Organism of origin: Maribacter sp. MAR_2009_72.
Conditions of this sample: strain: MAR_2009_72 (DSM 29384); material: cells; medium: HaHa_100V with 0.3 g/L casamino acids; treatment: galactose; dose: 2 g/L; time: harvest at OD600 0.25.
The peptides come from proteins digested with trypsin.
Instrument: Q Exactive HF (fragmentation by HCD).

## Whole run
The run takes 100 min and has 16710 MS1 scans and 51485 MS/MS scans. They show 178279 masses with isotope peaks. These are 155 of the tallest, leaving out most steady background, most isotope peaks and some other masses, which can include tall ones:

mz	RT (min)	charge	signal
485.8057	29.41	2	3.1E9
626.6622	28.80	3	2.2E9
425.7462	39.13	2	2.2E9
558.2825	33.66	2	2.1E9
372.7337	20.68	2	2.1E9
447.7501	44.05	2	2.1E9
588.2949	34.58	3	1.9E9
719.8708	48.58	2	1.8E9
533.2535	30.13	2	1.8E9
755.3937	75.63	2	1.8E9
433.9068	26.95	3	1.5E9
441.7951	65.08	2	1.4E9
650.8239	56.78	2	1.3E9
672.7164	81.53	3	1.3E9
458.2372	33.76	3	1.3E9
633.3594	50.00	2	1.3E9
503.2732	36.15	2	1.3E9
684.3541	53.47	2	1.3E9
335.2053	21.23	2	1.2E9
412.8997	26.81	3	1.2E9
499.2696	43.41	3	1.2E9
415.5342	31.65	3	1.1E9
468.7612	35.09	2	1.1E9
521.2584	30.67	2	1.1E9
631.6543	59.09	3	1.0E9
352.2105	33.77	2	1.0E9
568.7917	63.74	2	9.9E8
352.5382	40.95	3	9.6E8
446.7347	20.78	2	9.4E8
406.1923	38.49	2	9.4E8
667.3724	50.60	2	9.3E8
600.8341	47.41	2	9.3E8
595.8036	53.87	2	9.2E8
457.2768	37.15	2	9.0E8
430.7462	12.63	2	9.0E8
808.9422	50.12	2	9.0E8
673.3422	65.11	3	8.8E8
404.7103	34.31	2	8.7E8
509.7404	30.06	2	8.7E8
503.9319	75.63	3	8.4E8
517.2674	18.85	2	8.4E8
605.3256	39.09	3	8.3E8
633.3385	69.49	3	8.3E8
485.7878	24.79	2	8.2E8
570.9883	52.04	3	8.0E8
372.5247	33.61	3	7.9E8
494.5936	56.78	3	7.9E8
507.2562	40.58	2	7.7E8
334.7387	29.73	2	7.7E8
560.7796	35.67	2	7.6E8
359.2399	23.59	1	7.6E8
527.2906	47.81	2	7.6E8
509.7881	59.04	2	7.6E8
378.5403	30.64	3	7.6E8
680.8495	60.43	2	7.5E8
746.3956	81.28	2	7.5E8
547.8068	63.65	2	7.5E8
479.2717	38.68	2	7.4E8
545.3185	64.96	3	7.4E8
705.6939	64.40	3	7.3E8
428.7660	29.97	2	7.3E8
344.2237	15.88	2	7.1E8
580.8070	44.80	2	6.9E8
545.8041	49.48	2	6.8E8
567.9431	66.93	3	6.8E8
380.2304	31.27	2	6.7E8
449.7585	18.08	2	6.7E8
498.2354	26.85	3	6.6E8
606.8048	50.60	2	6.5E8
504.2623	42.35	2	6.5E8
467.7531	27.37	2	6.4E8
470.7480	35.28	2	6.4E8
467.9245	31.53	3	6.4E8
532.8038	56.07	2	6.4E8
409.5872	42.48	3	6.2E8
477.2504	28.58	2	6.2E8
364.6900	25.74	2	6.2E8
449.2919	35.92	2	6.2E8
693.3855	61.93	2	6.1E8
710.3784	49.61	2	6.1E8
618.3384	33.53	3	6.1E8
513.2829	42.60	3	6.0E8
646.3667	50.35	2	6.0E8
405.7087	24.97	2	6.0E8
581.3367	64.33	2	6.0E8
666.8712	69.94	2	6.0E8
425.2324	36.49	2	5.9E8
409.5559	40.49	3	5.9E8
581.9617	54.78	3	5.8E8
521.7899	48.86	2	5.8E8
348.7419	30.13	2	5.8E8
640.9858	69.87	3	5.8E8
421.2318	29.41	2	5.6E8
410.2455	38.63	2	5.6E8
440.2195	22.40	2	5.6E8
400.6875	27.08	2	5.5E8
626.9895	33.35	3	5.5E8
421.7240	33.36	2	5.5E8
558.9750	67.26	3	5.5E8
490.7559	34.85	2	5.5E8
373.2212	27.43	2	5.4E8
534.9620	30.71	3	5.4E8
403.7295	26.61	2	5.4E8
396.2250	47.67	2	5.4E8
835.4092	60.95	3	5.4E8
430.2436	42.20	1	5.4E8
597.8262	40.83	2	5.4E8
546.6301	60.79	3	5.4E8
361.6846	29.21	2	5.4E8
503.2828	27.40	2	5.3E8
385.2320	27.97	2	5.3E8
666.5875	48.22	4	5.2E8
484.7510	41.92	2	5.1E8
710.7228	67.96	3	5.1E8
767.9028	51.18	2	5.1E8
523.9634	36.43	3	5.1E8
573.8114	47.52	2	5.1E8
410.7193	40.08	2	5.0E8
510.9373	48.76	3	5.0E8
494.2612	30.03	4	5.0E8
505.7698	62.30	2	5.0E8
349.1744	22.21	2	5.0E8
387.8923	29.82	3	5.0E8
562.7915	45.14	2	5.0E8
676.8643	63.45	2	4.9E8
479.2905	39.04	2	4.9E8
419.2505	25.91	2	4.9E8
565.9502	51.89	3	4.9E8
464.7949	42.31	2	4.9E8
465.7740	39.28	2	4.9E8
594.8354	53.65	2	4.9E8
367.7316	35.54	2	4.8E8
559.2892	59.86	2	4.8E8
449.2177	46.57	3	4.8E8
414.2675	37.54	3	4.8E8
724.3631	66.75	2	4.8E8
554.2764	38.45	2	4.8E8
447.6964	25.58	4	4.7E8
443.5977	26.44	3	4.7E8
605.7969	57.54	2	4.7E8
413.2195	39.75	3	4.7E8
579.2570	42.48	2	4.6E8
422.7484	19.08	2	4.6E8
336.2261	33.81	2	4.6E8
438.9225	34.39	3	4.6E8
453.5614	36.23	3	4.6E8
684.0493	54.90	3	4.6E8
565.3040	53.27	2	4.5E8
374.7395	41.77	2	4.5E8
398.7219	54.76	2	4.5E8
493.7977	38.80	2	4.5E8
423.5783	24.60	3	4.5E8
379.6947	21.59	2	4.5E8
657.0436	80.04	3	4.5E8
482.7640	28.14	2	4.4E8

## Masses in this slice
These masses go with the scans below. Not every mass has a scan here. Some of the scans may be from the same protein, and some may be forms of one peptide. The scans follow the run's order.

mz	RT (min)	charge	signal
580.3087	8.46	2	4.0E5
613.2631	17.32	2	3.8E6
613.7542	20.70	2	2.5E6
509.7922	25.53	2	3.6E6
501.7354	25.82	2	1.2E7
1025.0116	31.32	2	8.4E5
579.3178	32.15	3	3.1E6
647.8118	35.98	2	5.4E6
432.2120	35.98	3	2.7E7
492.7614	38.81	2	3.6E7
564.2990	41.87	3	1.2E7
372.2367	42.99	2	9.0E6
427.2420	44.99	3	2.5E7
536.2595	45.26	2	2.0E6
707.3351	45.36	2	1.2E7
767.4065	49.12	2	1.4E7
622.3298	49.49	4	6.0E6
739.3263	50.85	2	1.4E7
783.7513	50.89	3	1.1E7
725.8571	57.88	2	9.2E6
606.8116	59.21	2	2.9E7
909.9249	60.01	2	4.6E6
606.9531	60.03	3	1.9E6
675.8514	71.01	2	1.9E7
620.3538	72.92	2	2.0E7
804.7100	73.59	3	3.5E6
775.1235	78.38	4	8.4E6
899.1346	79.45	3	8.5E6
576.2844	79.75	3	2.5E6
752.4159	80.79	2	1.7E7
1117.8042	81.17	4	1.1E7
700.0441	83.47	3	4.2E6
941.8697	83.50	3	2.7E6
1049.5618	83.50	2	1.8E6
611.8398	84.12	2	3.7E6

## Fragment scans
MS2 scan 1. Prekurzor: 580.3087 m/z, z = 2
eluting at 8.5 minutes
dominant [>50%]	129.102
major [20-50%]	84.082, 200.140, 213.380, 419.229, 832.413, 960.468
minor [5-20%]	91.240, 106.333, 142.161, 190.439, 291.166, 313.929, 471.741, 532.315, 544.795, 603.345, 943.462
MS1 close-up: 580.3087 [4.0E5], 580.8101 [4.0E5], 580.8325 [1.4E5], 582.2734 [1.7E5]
Peaks accounted for:
- imm K-NH3, 84.082
- y1-H2O, 129.102
- b2, 200.140
- y3, 291.166
- y4, 419.229
- y9-H2O 2+, 471.741
- y5, 532.315
- y10 2+, 544.795
- y6, 603.345
- y8, 832.413
- y9-NH3, 943.462
- y9, 960.468
Sequence: AKQNDAIQSGK (0.99)

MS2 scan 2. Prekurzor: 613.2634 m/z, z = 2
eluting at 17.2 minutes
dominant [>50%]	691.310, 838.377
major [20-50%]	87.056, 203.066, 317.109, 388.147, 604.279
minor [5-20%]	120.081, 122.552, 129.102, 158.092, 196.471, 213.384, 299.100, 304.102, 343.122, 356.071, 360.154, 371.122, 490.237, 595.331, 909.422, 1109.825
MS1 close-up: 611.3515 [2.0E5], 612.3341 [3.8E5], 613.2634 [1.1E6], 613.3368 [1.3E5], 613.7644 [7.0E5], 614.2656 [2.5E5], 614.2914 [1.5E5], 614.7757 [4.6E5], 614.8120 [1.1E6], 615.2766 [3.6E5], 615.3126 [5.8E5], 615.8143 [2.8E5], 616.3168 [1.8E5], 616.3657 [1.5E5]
Peaks accounted for:
- imm N, 87.056
- imm F, 120.081
- y1-NH3, 158.092
- b2, 203.066
- b3-H2O, 299.100
- b3, 317.109
- a4, 360.154
- b4-NH3, 371.122
- b4, 388.147
- y5, 490.237
- y6, 604.279
- y7, 691.310
- y8, 838.377
- y9, 909.422
Sequence: SDNAFSNGNSGR (0.99)

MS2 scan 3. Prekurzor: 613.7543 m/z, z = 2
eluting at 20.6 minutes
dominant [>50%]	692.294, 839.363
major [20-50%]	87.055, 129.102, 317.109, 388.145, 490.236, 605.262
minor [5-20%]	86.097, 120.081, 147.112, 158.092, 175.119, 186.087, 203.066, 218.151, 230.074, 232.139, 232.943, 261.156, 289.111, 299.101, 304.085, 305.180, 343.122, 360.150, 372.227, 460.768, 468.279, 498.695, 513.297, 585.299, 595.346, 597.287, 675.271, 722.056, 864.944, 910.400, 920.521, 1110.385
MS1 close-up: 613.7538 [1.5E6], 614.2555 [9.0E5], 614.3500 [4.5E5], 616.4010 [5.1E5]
Peaks accounted for:
- imm N, 87.055
- imm F, 120.081
- y1-NH3, 158.092
- y1, 175.119
- internal NA, 186.087
- b2, 203.066
- internal DN, 230.074
- y2, 232.139
- a3, 289.111
- b3-H2O, 299.101
- b3, 317.109
- a4, 360.150
- b4, 388.145
- y5, 490.236
- y6, 605.262
- y7-NH3, 675.271
- y7, 692.294
- y8, 839.363
- y9, 910.400
Sequence: SDNAFSN[+0.9840]GNSGR (0.40)

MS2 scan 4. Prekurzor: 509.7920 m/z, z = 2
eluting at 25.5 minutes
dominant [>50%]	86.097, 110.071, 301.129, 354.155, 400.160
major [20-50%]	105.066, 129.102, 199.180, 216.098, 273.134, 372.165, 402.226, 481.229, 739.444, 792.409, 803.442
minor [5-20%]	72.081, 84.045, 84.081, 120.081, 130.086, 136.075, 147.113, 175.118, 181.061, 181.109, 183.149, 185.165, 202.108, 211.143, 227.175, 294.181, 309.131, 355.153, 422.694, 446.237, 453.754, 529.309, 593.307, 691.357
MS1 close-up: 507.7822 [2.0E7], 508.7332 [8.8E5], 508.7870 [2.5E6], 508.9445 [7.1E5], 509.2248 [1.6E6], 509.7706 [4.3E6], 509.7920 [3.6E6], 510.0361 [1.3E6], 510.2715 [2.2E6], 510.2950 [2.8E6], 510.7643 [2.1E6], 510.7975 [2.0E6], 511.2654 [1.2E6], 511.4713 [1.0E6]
Peaks accounted for:
- imm V, 72.081
- imm E-H2O, 84.045
- imm K-NH3, 84.081
- imm L/I, 86.097
- y1-H2O, 129.102
- y1-NH3, 130.086
- y1, 147.113
- a2, 199.180
- b2, 227.175
- y7, 691.357
- y8, 792.409
Sequence: ILTSATEGVK (0.90)

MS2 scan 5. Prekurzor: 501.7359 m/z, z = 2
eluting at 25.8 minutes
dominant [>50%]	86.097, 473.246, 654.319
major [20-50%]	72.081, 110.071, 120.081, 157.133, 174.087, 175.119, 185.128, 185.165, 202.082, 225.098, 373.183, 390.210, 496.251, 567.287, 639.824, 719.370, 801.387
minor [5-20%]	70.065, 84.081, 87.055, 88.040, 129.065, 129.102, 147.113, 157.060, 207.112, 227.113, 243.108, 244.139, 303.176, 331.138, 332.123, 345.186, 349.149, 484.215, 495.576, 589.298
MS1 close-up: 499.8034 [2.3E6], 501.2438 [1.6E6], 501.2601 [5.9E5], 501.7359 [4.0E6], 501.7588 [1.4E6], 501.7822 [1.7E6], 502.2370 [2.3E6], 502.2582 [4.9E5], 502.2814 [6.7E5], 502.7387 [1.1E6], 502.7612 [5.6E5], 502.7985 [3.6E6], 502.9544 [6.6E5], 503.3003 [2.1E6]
Peaks accounted for:
- a1, 87.055
- imm F, 120.081
- a2, 174.087
- y1, 175.119
- b2, 202.082
- b3-H2O, 331.138
- b3-NH3, 332.123
- b3, 349.149
- y4, 496.251
- y5, 567.287
- y6, 654.319
- y7, 801.387
Sequence: NSFSASYAR (0.99)

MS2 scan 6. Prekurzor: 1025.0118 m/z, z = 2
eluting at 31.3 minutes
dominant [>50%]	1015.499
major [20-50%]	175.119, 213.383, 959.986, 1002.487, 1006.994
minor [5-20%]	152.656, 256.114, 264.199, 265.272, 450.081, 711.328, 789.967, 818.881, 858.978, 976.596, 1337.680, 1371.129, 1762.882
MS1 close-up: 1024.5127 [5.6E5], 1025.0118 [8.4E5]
Peaks accounted for: no ion series assigned
Sequence: unknown

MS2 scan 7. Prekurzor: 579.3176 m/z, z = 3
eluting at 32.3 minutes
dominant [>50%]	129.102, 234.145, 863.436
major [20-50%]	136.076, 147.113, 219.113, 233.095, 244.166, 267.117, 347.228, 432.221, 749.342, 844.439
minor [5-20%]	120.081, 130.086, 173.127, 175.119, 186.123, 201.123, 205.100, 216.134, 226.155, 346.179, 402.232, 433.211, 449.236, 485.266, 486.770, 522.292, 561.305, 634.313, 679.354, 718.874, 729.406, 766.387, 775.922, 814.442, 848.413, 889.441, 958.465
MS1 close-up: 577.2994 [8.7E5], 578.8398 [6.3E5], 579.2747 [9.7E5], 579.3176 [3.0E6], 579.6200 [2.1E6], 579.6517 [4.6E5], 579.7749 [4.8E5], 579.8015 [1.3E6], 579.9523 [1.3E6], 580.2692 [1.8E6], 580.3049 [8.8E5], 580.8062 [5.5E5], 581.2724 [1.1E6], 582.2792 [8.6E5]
Peaks accounted for:
- y1-H2O, 129.102
- y1-NH3, 130.086
- imm Y, 136.076
- y1, 147.113
- b2, 186.123
- y12 2+, 718.874
Sequence: GKINALDKYQSEIQK picked at isotope +1 (0.30) or GKLNALDKYQSEIQK picked at isotope +1 (0.30)

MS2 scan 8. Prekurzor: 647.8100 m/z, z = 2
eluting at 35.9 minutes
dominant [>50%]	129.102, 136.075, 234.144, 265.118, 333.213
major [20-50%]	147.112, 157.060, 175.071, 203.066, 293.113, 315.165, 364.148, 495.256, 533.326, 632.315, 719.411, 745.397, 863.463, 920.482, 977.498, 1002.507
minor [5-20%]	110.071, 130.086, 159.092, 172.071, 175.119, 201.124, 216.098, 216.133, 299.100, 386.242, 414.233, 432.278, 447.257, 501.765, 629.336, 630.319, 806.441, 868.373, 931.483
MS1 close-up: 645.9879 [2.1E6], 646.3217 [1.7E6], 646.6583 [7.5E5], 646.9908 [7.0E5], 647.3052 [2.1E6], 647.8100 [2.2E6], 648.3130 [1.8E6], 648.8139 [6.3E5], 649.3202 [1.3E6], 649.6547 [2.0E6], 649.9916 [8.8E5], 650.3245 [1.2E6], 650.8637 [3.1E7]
Peaks accounted for:
- imm H, 110.071
- y1-H2O, 129.102
- y1-NH3, 130.086
- imm Y, 136.075
- y1, 147.112
- imm W, 159.092
- a2, 265.118
- b2, 293.113
- b3, 364.148
- y4, 495.256
- y8 2+, 501.765
- y5, 632.315
- y6, 745.397
- y7, 931.483
- y8, 1002.507
Sequence: YEAWIHGYQK (0.90)
Likely interfering peptide: SDNGGGSWTVVSK, 2+, precursor 647.31. Ions: b2 203.066, y2 234.144, y3 333.213, y4 432.278, y5 533.326, y6 719.411, y7 806.441, y8 863.463, y9 920.482, y10 977.498

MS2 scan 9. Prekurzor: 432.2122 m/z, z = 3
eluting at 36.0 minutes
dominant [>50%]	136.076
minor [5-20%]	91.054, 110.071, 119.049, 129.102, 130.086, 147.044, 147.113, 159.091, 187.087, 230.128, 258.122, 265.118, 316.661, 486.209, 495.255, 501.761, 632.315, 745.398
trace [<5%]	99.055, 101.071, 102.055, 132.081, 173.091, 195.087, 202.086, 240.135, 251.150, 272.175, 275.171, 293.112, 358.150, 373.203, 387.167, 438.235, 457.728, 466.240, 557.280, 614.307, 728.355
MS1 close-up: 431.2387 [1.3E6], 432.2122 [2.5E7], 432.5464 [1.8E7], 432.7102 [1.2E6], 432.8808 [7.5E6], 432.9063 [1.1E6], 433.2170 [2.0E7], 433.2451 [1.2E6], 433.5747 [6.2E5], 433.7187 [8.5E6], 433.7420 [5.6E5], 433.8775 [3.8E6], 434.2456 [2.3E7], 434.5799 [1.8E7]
The same neutral mass as scan 8, at another charge and at about the same time. Recurring here: that scan's b2, y1, y4, y5, y6 and y8 2+.
Peaks accounted for:
- imm Q, 101.071
- imm E, 102.055
- imm H, 110.071
- y1-H2O, 129.102
- y1-NH3, 130.086
- imm Y, 136.076
- y1, 147.113
- imm W, 159.091
- internal HG, 195.087
- internal AW-CO, 230.128
- internal IH, 251.150
- internal AW, 258.122
- a2, 265.118
- y2, 275.171
- b2, 293.112
- y5 2+, 316.661
- internal HGY, 358.150
- y6 2+, 373.203
- internal EAW, 387.167
- y3, 438.235
- y7-NH3 2+, 457.728
- y7 2+, 466.240
- internal HGYQ, 486.209
- y4, 495.255
- y8 2+, 501.761
- y9-H2O 2+, 557.280
- y5, 632.315
- y6, 745.398
Sequence: YEAWIHGYQK (0.99)

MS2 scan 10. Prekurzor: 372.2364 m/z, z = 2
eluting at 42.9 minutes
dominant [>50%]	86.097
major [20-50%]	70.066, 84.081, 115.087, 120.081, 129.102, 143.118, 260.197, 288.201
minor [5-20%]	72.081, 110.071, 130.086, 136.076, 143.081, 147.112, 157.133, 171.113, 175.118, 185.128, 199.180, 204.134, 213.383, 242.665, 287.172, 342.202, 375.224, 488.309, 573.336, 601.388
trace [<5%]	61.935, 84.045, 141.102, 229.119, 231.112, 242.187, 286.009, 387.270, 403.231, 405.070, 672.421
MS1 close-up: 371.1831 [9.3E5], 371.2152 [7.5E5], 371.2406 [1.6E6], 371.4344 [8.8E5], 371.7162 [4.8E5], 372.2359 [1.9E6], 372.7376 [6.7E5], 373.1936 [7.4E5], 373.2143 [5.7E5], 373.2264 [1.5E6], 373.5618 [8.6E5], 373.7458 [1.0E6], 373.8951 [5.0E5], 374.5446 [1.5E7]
Peaks accounted for:
- imm K-NH3, 84.081
- imm L/I, 86.097
- a2, 115.087
- y1-H2O, 129.102
- y1-NH3, 130.086
- b2, 143.081
- y1, 147.112
- internal AL-CO, 157.133
- internal AL, 185.128
- internal LD, 229.119
- y2-H2O, 242.187
- y2, 260.197
- internal LLD, 342.202
- y3, 375.224
- y4, 488.309
- y5, 601.388
- y6, 672.421
Sequence: AALLDLK (0.99)

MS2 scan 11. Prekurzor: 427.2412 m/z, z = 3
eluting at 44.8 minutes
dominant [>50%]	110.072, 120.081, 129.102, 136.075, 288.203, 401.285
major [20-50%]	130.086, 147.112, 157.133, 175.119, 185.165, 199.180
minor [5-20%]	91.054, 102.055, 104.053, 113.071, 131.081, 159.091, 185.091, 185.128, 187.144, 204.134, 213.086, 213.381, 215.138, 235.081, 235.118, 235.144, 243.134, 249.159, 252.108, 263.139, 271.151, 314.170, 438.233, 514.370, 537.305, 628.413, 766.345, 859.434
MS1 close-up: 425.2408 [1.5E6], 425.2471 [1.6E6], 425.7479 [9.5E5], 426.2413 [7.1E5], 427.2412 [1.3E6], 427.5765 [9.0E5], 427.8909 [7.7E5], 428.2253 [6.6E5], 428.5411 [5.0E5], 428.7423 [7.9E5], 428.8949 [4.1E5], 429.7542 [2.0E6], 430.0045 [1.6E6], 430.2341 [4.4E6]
Peaks accounted for:
- imm E, 102.055
- imm H, 110.072
- a2, 131.081
- y1, 175.119
- y2, 288.203
- y3, 401.285
- y4, 514.370
- y5, 628.413
- b7, 766.345
Sequence: GTNHLENLLLR (0.90)

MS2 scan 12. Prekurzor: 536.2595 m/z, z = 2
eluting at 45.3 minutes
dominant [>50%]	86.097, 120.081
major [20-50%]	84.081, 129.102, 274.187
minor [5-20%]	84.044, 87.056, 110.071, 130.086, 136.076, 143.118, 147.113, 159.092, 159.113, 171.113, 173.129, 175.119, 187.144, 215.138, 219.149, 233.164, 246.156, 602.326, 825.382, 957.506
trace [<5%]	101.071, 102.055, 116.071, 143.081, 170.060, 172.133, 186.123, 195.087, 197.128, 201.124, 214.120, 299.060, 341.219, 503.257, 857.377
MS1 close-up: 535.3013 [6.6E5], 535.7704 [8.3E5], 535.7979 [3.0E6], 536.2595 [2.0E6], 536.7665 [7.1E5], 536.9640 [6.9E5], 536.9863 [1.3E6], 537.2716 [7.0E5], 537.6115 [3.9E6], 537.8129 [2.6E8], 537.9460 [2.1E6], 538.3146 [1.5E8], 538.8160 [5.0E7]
Peaks accounted for:
- imm E-H2O, 84.044
- imm L/I, 86.097
- imm Q, 101.071
- imm E, 102.055
- imm F, 120.081
- imm Y, 136.076
- y1, 175.119
- a2, 187.144
- b2-H2O, 197.128
- b2, 215.138
- y6, 857.377
Sequence: TIFDYQER (0.80)

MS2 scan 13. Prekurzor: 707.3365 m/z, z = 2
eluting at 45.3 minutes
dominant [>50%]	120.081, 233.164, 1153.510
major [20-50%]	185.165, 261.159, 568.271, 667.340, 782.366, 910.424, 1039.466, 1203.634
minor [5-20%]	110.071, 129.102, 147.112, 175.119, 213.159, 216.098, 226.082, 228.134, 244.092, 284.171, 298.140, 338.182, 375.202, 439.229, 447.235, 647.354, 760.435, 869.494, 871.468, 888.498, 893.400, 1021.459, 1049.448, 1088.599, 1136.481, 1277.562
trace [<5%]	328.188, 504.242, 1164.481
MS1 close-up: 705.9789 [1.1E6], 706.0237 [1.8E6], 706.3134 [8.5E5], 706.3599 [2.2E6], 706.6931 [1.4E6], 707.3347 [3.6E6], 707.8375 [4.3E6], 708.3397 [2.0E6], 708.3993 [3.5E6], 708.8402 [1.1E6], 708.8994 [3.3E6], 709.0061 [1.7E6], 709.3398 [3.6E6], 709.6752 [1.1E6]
Peaks accounted for:
- imm F, 120.081
- y1, 175.119
- internal NE-CO, 216.098
- internal NE-H2O, 226.082
- internal LN, 228.134
- a2, 233.164
- internal NE, 244.092
- b2, 261.159
- y2, 338.182
- b3, 375.202
- y3, 439.229
- b4, 504.242
- y4, 568.271
- y5, 667.340
- y6, 782.366
- y7-NH3, 893.400
- y7, 910.424
- y8-H2O, 1021.459
- y8, 1039.466
- y9-NH3, 1136.481
- y9, 1153.510
Sequence: FLNEQDVETYR (0.99)

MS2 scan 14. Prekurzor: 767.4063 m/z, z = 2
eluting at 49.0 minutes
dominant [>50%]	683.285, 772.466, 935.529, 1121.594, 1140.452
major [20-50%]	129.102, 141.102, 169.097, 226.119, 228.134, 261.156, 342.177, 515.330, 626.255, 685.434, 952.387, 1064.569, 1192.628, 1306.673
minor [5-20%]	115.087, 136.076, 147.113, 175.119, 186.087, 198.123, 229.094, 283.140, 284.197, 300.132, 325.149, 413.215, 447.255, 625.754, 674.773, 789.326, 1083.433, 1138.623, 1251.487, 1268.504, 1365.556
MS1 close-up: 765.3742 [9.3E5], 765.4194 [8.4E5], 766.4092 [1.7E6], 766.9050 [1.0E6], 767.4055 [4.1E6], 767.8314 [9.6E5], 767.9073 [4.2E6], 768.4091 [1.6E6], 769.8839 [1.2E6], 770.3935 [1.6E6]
Peaks accounted for:
- imm Y, 136.076
- y1, 175.119
- internal NA, 186.087
- b2, 228.134
- internal NN, 229.094
- internal ALV, 284.197
- internal NNA, 300.132
- b3-NH3, 325.149
- b3, 342.177
- b4, 413.215
- y5, 515.330
- y7, 685.434
- y8, 772.466
- y9, 935.529
- y10, 1064.569
- y11, 1121.594
- y12, 1192.628
- y13, 1306.673
Sequence: INNAGEYSGIGALVR (0.99)

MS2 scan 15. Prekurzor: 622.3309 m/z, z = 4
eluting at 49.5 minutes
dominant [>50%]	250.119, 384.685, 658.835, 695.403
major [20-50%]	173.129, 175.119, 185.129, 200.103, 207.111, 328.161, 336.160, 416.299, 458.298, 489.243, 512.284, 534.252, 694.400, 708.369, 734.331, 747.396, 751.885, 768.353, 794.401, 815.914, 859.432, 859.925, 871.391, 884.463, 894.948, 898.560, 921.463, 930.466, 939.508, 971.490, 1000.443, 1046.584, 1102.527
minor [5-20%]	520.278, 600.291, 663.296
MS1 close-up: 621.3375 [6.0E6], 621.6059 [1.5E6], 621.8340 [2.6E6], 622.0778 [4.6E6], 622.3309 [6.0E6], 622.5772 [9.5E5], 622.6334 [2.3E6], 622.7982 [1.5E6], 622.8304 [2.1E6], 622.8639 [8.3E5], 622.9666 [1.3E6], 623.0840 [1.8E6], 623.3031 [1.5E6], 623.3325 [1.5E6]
Peaks accounted for:
- y1, 175.119
- b2, 185.129
- internal AQQ, 328.161
- y3, 416.299
- b5, 512.284
- y11 2+, 658.835
- y12 2+, 708.369
- y6, 747.396
- y13 2+, 751.885
- y15 2+, 815.914
- y16 2+, 859.432
- y7, 884.463
- y17 2+, 894.948
- y18-H2O 2+, 921.463
- y18 2+, 930.466
- y8, 971.490
- y9, 1102.527
Sequence: AIAQQLAASGASVTLMSHSEDKLR picked at isotope +2 (0.99)

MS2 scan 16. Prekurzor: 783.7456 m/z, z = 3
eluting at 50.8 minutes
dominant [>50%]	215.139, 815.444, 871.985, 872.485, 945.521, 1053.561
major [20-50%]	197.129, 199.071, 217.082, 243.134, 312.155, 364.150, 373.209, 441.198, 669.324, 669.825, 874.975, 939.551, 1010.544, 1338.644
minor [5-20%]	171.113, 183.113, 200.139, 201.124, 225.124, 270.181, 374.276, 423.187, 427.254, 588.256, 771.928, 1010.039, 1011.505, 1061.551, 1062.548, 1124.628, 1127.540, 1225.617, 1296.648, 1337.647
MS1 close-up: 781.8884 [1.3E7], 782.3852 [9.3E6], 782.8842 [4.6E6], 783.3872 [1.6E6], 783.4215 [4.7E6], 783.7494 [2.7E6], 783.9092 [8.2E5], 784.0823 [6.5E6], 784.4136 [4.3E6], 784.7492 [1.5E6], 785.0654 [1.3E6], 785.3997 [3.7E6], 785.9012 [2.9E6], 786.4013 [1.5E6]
Peaks accounted for:
- internal IS-H2O, 183.113
- internal PV, 197.129
- internal SE-H2O, 199.071
- internal IS, 201.124
- a2, 215.139
- internal SE, 217.082
- b2-H2O, 225.124
- b2, 243.134
- b3-H2O, 312.155
- internal SEF, 364.150
- y3, 374.276
- b4-H2O, 441.198
- y13 2+, 771.928
- y14 2+, 815.444
- y15 2+, 871.985
- y15 2+ isotope, 872.485
- y16 2+, 945.521
- y17 2+, 1010.039
- y17 2+ isotope, 1010.544
- y18 2+, 1053.561
Sequence: EISEFISTRPVTQEELDKVK picked at isotope +1 (0.90)

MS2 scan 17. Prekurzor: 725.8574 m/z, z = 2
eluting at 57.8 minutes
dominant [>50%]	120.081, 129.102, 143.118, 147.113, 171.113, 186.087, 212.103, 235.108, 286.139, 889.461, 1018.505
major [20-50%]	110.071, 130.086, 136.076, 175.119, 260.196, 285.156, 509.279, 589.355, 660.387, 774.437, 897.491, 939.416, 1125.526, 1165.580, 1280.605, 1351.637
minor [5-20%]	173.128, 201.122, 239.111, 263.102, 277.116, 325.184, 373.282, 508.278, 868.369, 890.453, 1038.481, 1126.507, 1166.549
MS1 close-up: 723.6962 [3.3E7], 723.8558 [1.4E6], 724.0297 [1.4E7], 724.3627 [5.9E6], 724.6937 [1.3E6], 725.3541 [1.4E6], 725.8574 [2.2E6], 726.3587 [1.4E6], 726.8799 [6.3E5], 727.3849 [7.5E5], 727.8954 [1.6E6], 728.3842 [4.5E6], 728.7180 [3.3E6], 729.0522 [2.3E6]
Peaks accounted for:
- imm F, 120.081
- y1-H2O, 129.102
- y1-NH3, 130.086
- a2, 143.118
- y1, 147.113
- b2, 171.113
- internal NA, 186.087
- internal DF-CO, 235.108
- y2, 260.196
- internal DF, 263.102
- internal FE, 277.116
- b3, 286.139
- y3, 373.282
- y5, 589.355
- y6, 660.387
- y7, 774.437
- y8, 889.461
- y9, 1018.505
- y10, 1165.580
- y11, 1280.605
- y12, 1351.637
Sequence: VADFEDNASELLK (0.99)

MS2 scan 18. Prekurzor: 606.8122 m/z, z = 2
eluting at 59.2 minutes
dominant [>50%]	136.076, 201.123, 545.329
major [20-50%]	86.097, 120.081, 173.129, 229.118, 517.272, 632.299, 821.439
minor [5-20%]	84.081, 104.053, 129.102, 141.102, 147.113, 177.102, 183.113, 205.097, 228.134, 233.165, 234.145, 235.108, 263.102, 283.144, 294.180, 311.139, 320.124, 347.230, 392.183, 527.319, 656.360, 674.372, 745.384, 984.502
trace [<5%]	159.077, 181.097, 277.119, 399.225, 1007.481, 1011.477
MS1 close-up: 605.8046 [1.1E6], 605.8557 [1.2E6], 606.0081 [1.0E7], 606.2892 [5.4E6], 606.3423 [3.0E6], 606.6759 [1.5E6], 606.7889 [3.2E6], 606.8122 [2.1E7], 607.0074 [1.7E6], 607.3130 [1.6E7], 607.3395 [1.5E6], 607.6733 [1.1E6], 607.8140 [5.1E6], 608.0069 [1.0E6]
Peaks accounted for:
- imm K-NH3, 84.081
- imm L/I, 86.097
- imm F, 120.081
- y1-H2O, 129.102
- imm Y, 136.076
- y1, 147.113
- a2, 201.123
- b2, 229.118
- y2, 234.145
- internal FE, 277.119
- internal YF-CO, 283.144
- internal YF, 311.139
- y3, 347.230
- b3, 392.183
- internal PTLS, 399.225
- y5-H2O, 527.319
- y5, 545.329
- y6-H2O, 656.360
- y6, 674.372
- y7, 821.439
- y8, 984.502
Sequence: DLYFEPTLSK (0.99)

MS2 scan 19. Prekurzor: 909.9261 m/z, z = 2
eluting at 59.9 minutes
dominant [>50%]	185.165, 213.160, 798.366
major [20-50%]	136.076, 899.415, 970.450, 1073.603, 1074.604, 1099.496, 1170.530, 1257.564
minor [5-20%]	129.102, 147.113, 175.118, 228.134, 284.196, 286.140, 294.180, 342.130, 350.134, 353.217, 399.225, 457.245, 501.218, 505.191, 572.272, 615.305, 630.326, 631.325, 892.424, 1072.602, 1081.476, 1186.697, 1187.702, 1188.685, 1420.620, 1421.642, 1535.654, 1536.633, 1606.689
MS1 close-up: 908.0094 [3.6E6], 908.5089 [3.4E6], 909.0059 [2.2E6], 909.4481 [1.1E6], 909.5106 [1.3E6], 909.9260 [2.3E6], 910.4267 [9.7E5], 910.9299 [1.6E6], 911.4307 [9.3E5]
Peaks accounted for:
- y1-H2O, 129.102
- imm Y, 136.076
- y1, 147.113
- a2, 185.165
- b2, 213.160
- b3, 284.196
- internal VAD, 286.140
- y2, 294.180
- internal PED, 342.130
- internal ADY, 350.134
- b4, 399.225
- y3, 457.245
- internal PEDY, 505.191
- y4, 572.272
- y6, 798.366
- y7, 899.415
- y8, 970.450
- y9-H2O, 1081.476
- y9, 1099.496
- y10, 1170.530
- y11, 1257.564
- y12, 1420.620
- y13, 1535.654
- y14, 1606.689
Sequence: LVADYSAEATPEDYFK (0.99)

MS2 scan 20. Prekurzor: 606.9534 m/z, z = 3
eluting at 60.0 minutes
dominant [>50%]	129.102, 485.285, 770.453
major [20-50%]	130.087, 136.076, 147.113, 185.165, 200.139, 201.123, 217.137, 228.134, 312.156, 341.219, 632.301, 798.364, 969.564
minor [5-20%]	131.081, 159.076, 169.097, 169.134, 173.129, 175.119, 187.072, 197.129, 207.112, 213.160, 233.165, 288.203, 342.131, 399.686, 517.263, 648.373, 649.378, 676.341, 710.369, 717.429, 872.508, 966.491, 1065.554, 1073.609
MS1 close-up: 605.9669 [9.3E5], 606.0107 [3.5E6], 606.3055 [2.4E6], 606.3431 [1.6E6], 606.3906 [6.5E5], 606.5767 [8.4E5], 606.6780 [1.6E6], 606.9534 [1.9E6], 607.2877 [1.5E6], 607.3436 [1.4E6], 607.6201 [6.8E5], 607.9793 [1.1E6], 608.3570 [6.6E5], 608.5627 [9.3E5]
The same neutral mass as scan 19, in a different charge state and at about the same time. Shared peaks include that scan's b2, y1 and y6.
Peaks accounted for:
- y1-H2O, 129.102
- y1-NH3, 130.087
- imm Y, 136.076
- y1, 147.113
- a2, 185.165
- b2, 213.160
- internal PED, 342.131
- y6 2+, 399.686
- y6, 798.364
Sequence: LVADYSAEATPEDYFK (0.60)

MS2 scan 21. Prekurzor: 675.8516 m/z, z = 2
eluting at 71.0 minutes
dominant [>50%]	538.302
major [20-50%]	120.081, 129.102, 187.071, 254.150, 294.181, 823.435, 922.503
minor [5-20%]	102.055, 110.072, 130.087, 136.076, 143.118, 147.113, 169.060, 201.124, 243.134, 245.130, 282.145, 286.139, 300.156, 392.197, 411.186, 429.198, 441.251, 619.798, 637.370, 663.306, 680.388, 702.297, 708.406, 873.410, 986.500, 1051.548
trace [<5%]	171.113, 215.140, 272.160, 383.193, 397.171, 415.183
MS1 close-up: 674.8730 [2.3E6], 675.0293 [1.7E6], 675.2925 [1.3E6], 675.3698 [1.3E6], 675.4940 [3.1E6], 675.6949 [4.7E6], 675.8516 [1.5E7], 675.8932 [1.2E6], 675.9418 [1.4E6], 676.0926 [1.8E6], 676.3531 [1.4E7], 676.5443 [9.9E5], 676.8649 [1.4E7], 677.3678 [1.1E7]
Peaks accounted for:
- a1, 102.055
- imm F, 120.081
- y1-H2O, 129.102
- y1-NH3, 130.087
- internal GI-CO, 143.118
- y1, 147.113
- b2-H2O, 169.060
- internal GI, 171.113
- b2, 187.071
- internal IE-CO, 215.140
- internal IE, 243.134
- internal PF, 245.130
- a3, 272.160
- b3-H2O, 282.145
- internal VDA, 286.139
- y2, 294.181
- b3, 300.156
- internal DAVP, 383.193
- internal PFF, 392.197
- b4-H2O, 411.186
- internal EVDA, 415.183
- b4, 429.198
- y3, 441.251
- y4, 538.302
- y5, 637.370
- y6, 708.406
- y7, 823.435
- y8, 922.503
- y9, 1051.548
Sequence: EGIEVDAVPFFK (0.99)

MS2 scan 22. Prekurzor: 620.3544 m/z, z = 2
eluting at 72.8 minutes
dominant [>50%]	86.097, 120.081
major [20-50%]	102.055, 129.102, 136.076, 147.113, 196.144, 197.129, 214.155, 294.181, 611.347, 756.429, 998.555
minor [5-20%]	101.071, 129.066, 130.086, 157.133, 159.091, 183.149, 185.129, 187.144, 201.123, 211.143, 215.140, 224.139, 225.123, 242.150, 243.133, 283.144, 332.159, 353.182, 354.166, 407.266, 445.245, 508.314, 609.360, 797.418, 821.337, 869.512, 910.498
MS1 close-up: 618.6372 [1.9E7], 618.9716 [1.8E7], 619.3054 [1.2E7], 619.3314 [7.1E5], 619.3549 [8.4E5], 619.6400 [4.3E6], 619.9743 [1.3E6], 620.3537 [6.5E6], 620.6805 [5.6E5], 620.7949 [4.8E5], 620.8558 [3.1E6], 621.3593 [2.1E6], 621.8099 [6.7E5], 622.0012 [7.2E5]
Peaks accounted for:
- imm L/I, 86.097
- a1, 101.071
- imm E, 102.055
- imm F, 120.081
- y1-H2O, 129.102
- y1-NH3, 130.086
- y1, 147.113
- internal TL-CO, 187.144
- internal TL-H2O, 197.129
- a2, 214.155
- internal TL, 215.140
- b2-H2O, 224.139
- b2-NH3, 225.123
- b2, 242.150
- internal IE, 243.133
- y2, 294.181
- b3-H2O, 353.182
- b3-NH3, 354.166
- y3, 407.266
- y4, 508.314
- y5, 609.360
- parent-H2O 2+, 611.347
- y6, 756.429
- y7, 869.512
- y8, 998.555
Sequence: QIEIFTTLFK (0.99)

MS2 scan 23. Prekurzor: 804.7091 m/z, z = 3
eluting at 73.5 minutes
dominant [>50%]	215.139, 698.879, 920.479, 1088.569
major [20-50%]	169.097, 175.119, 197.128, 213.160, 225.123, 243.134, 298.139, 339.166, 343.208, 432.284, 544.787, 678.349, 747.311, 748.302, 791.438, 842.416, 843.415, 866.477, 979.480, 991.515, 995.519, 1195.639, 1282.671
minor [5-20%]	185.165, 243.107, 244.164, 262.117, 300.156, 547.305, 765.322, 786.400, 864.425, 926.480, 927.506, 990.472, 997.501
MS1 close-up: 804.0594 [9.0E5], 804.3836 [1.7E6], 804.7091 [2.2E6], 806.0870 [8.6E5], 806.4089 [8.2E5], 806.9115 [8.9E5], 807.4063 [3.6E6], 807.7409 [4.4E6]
Peaks accounted for:
- internal PA, 169.097
- a2, 215.139
- b2-H2O, 225.123
- b2, 243.134
- internal PAE, 298.139
- b3-H2O, 339.166
- y4, 432.284
- y10 2+, 544.787
- y5, 547.305
- y6, 678.349
- b6-H2O, 747.311
- b6-NH3, 748.302
- b6, 765.322
- y7, 791.438
- y8, 920.479
- y9, 991.515
- y10, 1088.569
Sequence: ELNMNYVDETNPAELMDTAIK picked at isotope +1 (0.85)

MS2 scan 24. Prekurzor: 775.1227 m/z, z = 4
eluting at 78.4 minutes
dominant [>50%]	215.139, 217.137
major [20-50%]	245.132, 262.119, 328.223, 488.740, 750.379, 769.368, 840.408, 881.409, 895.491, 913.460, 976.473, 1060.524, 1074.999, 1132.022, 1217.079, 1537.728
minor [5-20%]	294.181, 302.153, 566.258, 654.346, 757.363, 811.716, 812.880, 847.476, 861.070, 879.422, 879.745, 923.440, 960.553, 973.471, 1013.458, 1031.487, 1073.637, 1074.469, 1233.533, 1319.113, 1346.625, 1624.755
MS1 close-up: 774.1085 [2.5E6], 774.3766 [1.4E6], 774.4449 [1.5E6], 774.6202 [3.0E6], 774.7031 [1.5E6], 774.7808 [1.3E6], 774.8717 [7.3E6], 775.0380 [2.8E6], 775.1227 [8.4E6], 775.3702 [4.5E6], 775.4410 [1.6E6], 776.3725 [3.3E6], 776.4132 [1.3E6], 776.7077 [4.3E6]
Peaks accounted for: no ion series assigned
Sequence: no confident match
A peptide near this m/z would explain some peaks: AGLTSMEHWYGLPEALFEDR, 3+, precursor 774.70. Ions: y4 566.258, y6 750.379, y7 879.422, y8 976.473, b9 1013.458, b11 1233.533, b12 1346.625

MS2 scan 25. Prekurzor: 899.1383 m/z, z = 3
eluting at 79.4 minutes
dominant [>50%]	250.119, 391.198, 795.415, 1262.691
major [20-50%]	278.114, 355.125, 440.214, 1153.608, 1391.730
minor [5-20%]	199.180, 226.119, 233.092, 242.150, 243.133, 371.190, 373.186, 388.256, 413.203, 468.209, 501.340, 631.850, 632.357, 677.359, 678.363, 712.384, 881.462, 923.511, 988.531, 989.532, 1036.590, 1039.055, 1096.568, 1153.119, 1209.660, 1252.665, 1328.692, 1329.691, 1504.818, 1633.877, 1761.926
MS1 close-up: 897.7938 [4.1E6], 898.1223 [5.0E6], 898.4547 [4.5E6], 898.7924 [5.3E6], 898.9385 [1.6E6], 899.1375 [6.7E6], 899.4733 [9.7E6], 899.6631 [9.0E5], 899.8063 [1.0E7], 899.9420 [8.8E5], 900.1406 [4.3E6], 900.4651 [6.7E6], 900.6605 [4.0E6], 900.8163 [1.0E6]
Peaks accounted for:
- internal PQ, 226.119
- internal QL, 242.150
- internal LE, 243.133
- a2, 250.119
- b2, 278.114
- internal LEQ, 371.190
- b3-H2O, 373.186
- b3, 391.198
- y10 2+, 631.850
- y10 2+ isotope, 632.357
- y6, 795.415
- y14 2+, 881.462
- y7, 923.511
- y16 2+, 988.531
- y8, 1036.590
- y17 2+, 1039.055
- y18 2+, 1096.568
- y19 2+, 1153.119
- y20 2+, 1209.660
- y10, 1262.691
- y11, 1391.730
- y12, 1504.818
- y14, 1761.926
Sequence: NYLLDTTLEQLEPELKPQTFFR (0.99)

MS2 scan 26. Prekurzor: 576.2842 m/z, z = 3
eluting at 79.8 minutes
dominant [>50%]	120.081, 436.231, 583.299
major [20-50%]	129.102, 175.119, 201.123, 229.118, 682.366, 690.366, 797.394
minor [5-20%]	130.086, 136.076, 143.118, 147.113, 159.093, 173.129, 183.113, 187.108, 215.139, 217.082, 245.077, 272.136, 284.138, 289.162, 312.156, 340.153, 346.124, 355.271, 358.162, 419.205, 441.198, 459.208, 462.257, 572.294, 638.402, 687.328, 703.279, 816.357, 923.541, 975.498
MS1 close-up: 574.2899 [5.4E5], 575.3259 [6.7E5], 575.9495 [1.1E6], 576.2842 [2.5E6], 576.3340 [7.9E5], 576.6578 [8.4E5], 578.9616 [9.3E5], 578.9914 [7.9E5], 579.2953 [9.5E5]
Peaks accounted for:
- imm F, 120.081
- a2, 173.129
- y1, 175.119
- b2-H2O, 183.113
- b2, 201.123
- internal SE, 217.082
- internal LD, 229.118
- internal DE, 245.077
- y2-NH3, 272.136
- y2, 289.162
- b3-H2O, 312.156
- internal ELD-H2O, 340.153
- internal SEE, 346.124
- internal ELD, 358.162
- y3-NH3, 419.205
- y3, 436.231
- b4-H2O, 441.198
- b4, 459.208
- b5, 572.294
- y4, 583.299
- y5, 682.366
- y6, 797.394
- b7, 816.357
Sequence: LSEELDELDVFFNR picked at isotope +1 (0.99)

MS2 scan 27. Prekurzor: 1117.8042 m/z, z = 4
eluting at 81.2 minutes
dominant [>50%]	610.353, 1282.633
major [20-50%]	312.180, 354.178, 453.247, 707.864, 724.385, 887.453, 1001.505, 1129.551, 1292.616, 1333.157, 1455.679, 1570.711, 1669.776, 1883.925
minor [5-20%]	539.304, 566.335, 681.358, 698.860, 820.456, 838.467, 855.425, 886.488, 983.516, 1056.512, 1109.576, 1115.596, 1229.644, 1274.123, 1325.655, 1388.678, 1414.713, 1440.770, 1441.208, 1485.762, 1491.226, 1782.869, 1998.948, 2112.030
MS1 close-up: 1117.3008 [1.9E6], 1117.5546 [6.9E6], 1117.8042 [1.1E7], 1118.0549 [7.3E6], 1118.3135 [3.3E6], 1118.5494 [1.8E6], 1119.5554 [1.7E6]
Peaks accounted for:
- y2, 312.180
- y6-NH3 2+, 354.178
- internal PQQV, 453.247
- y4, 539.304
- internal PQQVI, 566.335
- y5, 610.353
- internal PQQVID, 681.358
- b13-H2O 2+, 698.860
- b13 2+, 707.864
- y6, 724.385
- b8-H2O, 820.456
- b8, 838.467
- y21 3+, 855.425
- y7, 887.453
- b9-H2O, 983.516
- y8, 1001.505
- y17 2+, 1056.512
- y9, 1129.551
- b11, 1229.644
- y21-NH3 2+, 1274.123
- y21 2+, 1282.633
- y10, 1292.616
- y22 2+, 1333.157
- y23-NH3 2+, 1388.678
- b13, 1414.713
- y11, 1455.679
- b14, 1485.762
- y25 2+, 1491.226
- y12, 1570.711
- y13, 1669.776
- y14, 1782.869
- y15, 1883.925
- y16, 1998.948
- y17, 2112.030
Sequence: EVN[+0.9840]GKPLVYLDNAATSQTPQQVIDTIVDYYQNYNANIHR picked at isotope +2 (0.90)

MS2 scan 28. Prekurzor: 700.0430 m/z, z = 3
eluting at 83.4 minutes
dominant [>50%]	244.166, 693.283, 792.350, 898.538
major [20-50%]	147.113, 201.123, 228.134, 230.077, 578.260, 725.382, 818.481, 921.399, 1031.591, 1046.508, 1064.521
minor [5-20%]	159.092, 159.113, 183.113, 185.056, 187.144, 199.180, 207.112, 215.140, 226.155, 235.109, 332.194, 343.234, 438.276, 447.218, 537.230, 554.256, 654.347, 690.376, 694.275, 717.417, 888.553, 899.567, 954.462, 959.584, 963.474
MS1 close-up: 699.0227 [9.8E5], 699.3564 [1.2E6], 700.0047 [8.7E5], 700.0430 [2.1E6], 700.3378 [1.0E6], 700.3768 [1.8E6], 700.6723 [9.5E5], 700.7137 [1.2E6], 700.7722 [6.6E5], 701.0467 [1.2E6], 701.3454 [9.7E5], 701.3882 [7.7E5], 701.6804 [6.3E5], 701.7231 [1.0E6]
Peaks accounted for:
- y1, 147.113
- y2-H2O, 226.155
- internal GGL, 228.134
- b2, 230.077
- y2, 244.166
- y3, 343.234
- b6-NH3, 537.230
- b6, 554.256
- y7, 818.481
- b10, 954.462
- y9, 1031.591
Sequence: DNPGGLLSEAINVTNLFVPK (0.90)

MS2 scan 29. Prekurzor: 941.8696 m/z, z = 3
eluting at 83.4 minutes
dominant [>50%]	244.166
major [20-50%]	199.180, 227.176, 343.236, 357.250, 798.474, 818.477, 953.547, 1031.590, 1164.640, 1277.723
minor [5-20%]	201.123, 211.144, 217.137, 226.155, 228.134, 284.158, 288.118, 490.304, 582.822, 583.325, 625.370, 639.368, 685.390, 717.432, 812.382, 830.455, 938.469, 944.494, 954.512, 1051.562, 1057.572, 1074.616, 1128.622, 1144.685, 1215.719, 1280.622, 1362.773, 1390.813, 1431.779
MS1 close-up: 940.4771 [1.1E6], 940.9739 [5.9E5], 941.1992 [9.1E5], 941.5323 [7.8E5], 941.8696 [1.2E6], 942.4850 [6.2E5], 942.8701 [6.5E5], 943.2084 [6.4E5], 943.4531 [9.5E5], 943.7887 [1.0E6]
Peaks accounted for:
- a2, 199.180
- internal LS, 201.123
- y2-H2O, 226.155
- b2, 227.176
- internal IN, 228.134
- y2, 244.166
- internal SEA, 288.118
- y3, 343.236
- y4, 490.304
- b11 2+, 582.822
- b11 2+ isotope, 583.325
- b12 2+, 639.368
- y6, 717.432
- y7, 818.477
- b16-H2O 2+, 830.455
- b8, 953.547
- y9, 1031.590
- y10, 1144.685
- b11, 1164.640
- y11, 1215.719
- b12, 1277.723
- b13, 1390.813
- y13, 1431.779
Sequence: IILDLRDNPGGLLSEAINVTNLFVPK picked at isotope +2 (0.99)

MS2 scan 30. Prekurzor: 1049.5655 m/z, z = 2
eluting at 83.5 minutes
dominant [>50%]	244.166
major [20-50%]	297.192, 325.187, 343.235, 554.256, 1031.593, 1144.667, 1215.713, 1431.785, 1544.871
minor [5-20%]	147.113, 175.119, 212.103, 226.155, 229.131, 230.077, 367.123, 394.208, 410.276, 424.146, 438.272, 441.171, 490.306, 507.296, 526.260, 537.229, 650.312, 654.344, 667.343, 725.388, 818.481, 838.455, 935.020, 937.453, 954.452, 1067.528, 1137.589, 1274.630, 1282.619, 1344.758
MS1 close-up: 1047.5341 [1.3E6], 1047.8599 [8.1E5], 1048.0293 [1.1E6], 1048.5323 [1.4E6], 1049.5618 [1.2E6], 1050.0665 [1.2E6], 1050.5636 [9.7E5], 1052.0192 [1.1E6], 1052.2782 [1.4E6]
Same neutral mass as scan 28, in a different charge state and at about the same time. Recurring here: that scan's b2, b6, b10, y1, y2, y3, y7 and y9.
Peaks accounted for:
- y1, 147.113
- internal NP, 212.103
- y2-H2O, 226.155
- b2, 230.077
- y2, 244.166
- internal PGGL, 325.187
- y3, 343.235
- b4-NH3, 367.123
- b5-NH3, 424.146
- internal PGGLL, 438.272
- b5, 441.171
- y4, 490.306
- a6, 526.260
- b6-NH3, 537.229
- b6, 554.256
- b7-NH3, 650.312
- b7, 667.343
- y7, 818.481
- y18 2+, 935.020
- b10, 954.452
- y9, 1031.593
- b11, 1067.528
- y10, 1144.667
- y11, 1215.713
- y12, 1344.758
- y13, 1431.785
- y14, 1544.871
Sequence: DNPGGLLSEAINVTNLFVPK (0.98)

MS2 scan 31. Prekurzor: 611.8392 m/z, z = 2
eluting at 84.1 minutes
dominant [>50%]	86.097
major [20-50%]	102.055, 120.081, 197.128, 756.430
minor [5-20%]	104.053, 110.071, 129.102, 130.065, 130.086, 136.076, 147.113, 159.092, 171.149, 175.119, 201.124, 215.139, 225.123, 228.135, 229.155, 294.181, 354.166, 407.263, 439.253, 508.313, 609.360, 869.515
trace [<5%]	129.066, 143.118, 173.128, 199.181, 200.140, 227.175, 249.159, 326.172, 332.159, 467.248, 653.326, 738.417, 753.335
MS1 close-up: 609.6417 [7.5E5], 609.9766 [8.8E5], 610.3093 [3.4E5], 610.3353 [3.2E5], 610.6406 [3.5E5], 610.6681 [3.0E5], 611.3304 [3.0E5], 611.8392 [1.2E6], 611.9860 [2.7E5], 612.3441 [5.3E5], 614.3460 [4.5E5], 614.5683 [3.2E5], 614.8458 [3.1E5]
Compared with scan 22, this peptide measures about 17.03 Da lighter. The peaks in common include scan 22's y1, y2, y3, y4, y5, y6 and y7. Shifted by that mass: that scan's b2 to 225.123.
Peaks accounted for:
- imm L/I, 86.097
- imm E, 102.055
- imm F, 120.081
- y1-H2O, 129.102
- y1-NH3, 130.086
- y1, 147.113
- a2, 197.128
- internal TL, 215.139
- b2, 225.123
- y2, 294.181
- a3, 326.172
- b3, 354.166
- y3, 407.263
- a4, 439.253
- b4, 467.248
- y4, 508.313
- y5, 609.360
- y6-H2O, 738.417
- y6, 756.430
- y7, 869.515
Sequence: [-17.0265]-QIEIFTTLFK (0.99)

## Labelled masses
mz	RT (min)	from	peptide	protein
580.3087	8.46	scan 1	AKQNDAIQSGK	-
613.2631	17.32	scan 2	SDNAFSNGNSGR	-
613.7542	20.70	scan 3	SDNAFSN[+0.9840]GNSGR (only a guess)	-
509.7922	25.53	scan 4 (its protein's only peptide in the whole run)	ILTSATEGVK	Superfamily II DNA and RNA helicase (A0A1H4S9S6) (rests on one peptide)
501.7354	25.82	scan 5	NSFSASYAR	-
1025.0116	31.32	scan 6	no label	-
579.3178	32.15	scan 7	GKINALDKYQSEIQK picked at isotope +1 (only a guess)	a variant or close relative of Carboxyl-terminal processing protease (A0ABY0UXE7), if the peptide is right
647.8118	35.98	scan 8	YEAWIHGYQK	-
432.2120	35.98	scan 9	YEAWIHGYQK	-
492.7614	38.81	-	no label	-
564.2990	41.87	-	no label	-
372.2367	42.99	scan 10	AALLDLK	Carboxyl-terminal processing protease (A0ABY0UXE7)
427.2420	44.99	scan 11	GTNHLENLLLR	-
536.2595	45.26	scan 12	TIFDYQER (uncertain)	-
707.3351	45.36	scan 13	FLNEQDVETYR	Carboxyl-terminal processing protease (A0ABY0UXE7)
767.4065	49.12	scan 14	INNAGEYSGIGALVR	a variant or close relative of Carboxyl-terminal processing protease (A0ABY0UXE7)
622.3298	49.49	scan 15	AIAQQLAASGASVTLMSHSEDKLR picked at isotope +2	-
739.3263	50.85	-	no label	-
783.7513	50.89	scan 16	EISEFISTRPVTQEELDKVK picked at isotope +1	-
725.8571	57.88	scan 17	VADFEDNASELLK	Carboxyl-terminal processing protease (A0ABY0UXE7) (or a close relative)
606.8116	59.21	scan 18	DLYFEPTLSK	-
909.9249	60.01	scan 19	LVADYSAEATPEDYFK	-
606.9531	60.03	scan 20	LVADYSAEATPEDYFK (uncertain)	-
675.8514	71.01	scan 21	EGIEVDAVPFFK	Carboxyl-terminal processing protease (A0ABY0UXE7)
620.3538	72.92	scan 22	QIEIFTTLFK	Carboxyl-terminal processing protease (A0ABY0UXE7)
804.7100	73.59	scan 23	ELNMNYVDETNPAELMDTAIK picked at isotope +1	Carboxyl-terminal processing protease (A0ABY0UXE7)
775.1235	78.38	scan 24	no label	-
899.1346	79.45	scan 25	NYLLDTTLEQLEPELKPQTFFR	-
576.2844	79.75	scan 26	LSEELDELDVFFNR picked at isotope +1	-
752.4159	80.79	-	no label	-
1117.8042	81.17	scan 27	EVN[+0.9840]GKPLVYLDNAATSQTPQQVIDTIVDYYQNYNANIHR picked at isotope +2	-
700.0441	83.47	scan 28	DNPGGLLSEAINVTNLFVPK	Carboxyl-terminal processing protease (A0ABY0UXE7)
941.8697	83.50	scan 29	IILDLRDNPGGLLSEAINVTNLFVPK picked at isotope +2	Carboxyl-terminal processing protease (A0ABY0UXE7)
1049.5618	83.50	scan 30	DNPGGLLSEAINVTNLFVPK	Carboxyl-terminal processing protease (A0ABY0UXE7)
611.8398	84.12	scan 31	[-17.0265]-QIEIFTTLFK	Carboxyl-terminal processing protease (A0ABY0UXE7)

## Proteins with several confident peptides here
- Scans 10, 13, 14, 17, 21, 22, 23, 28, 29, 30 and 31: 9 peptides of Carboxyl-terminal processing protease (SAMN05192545_3432, A0ABY0UXE7, Maribacter dokdonensis) or of its close relatives. Scan 7 may belong here too.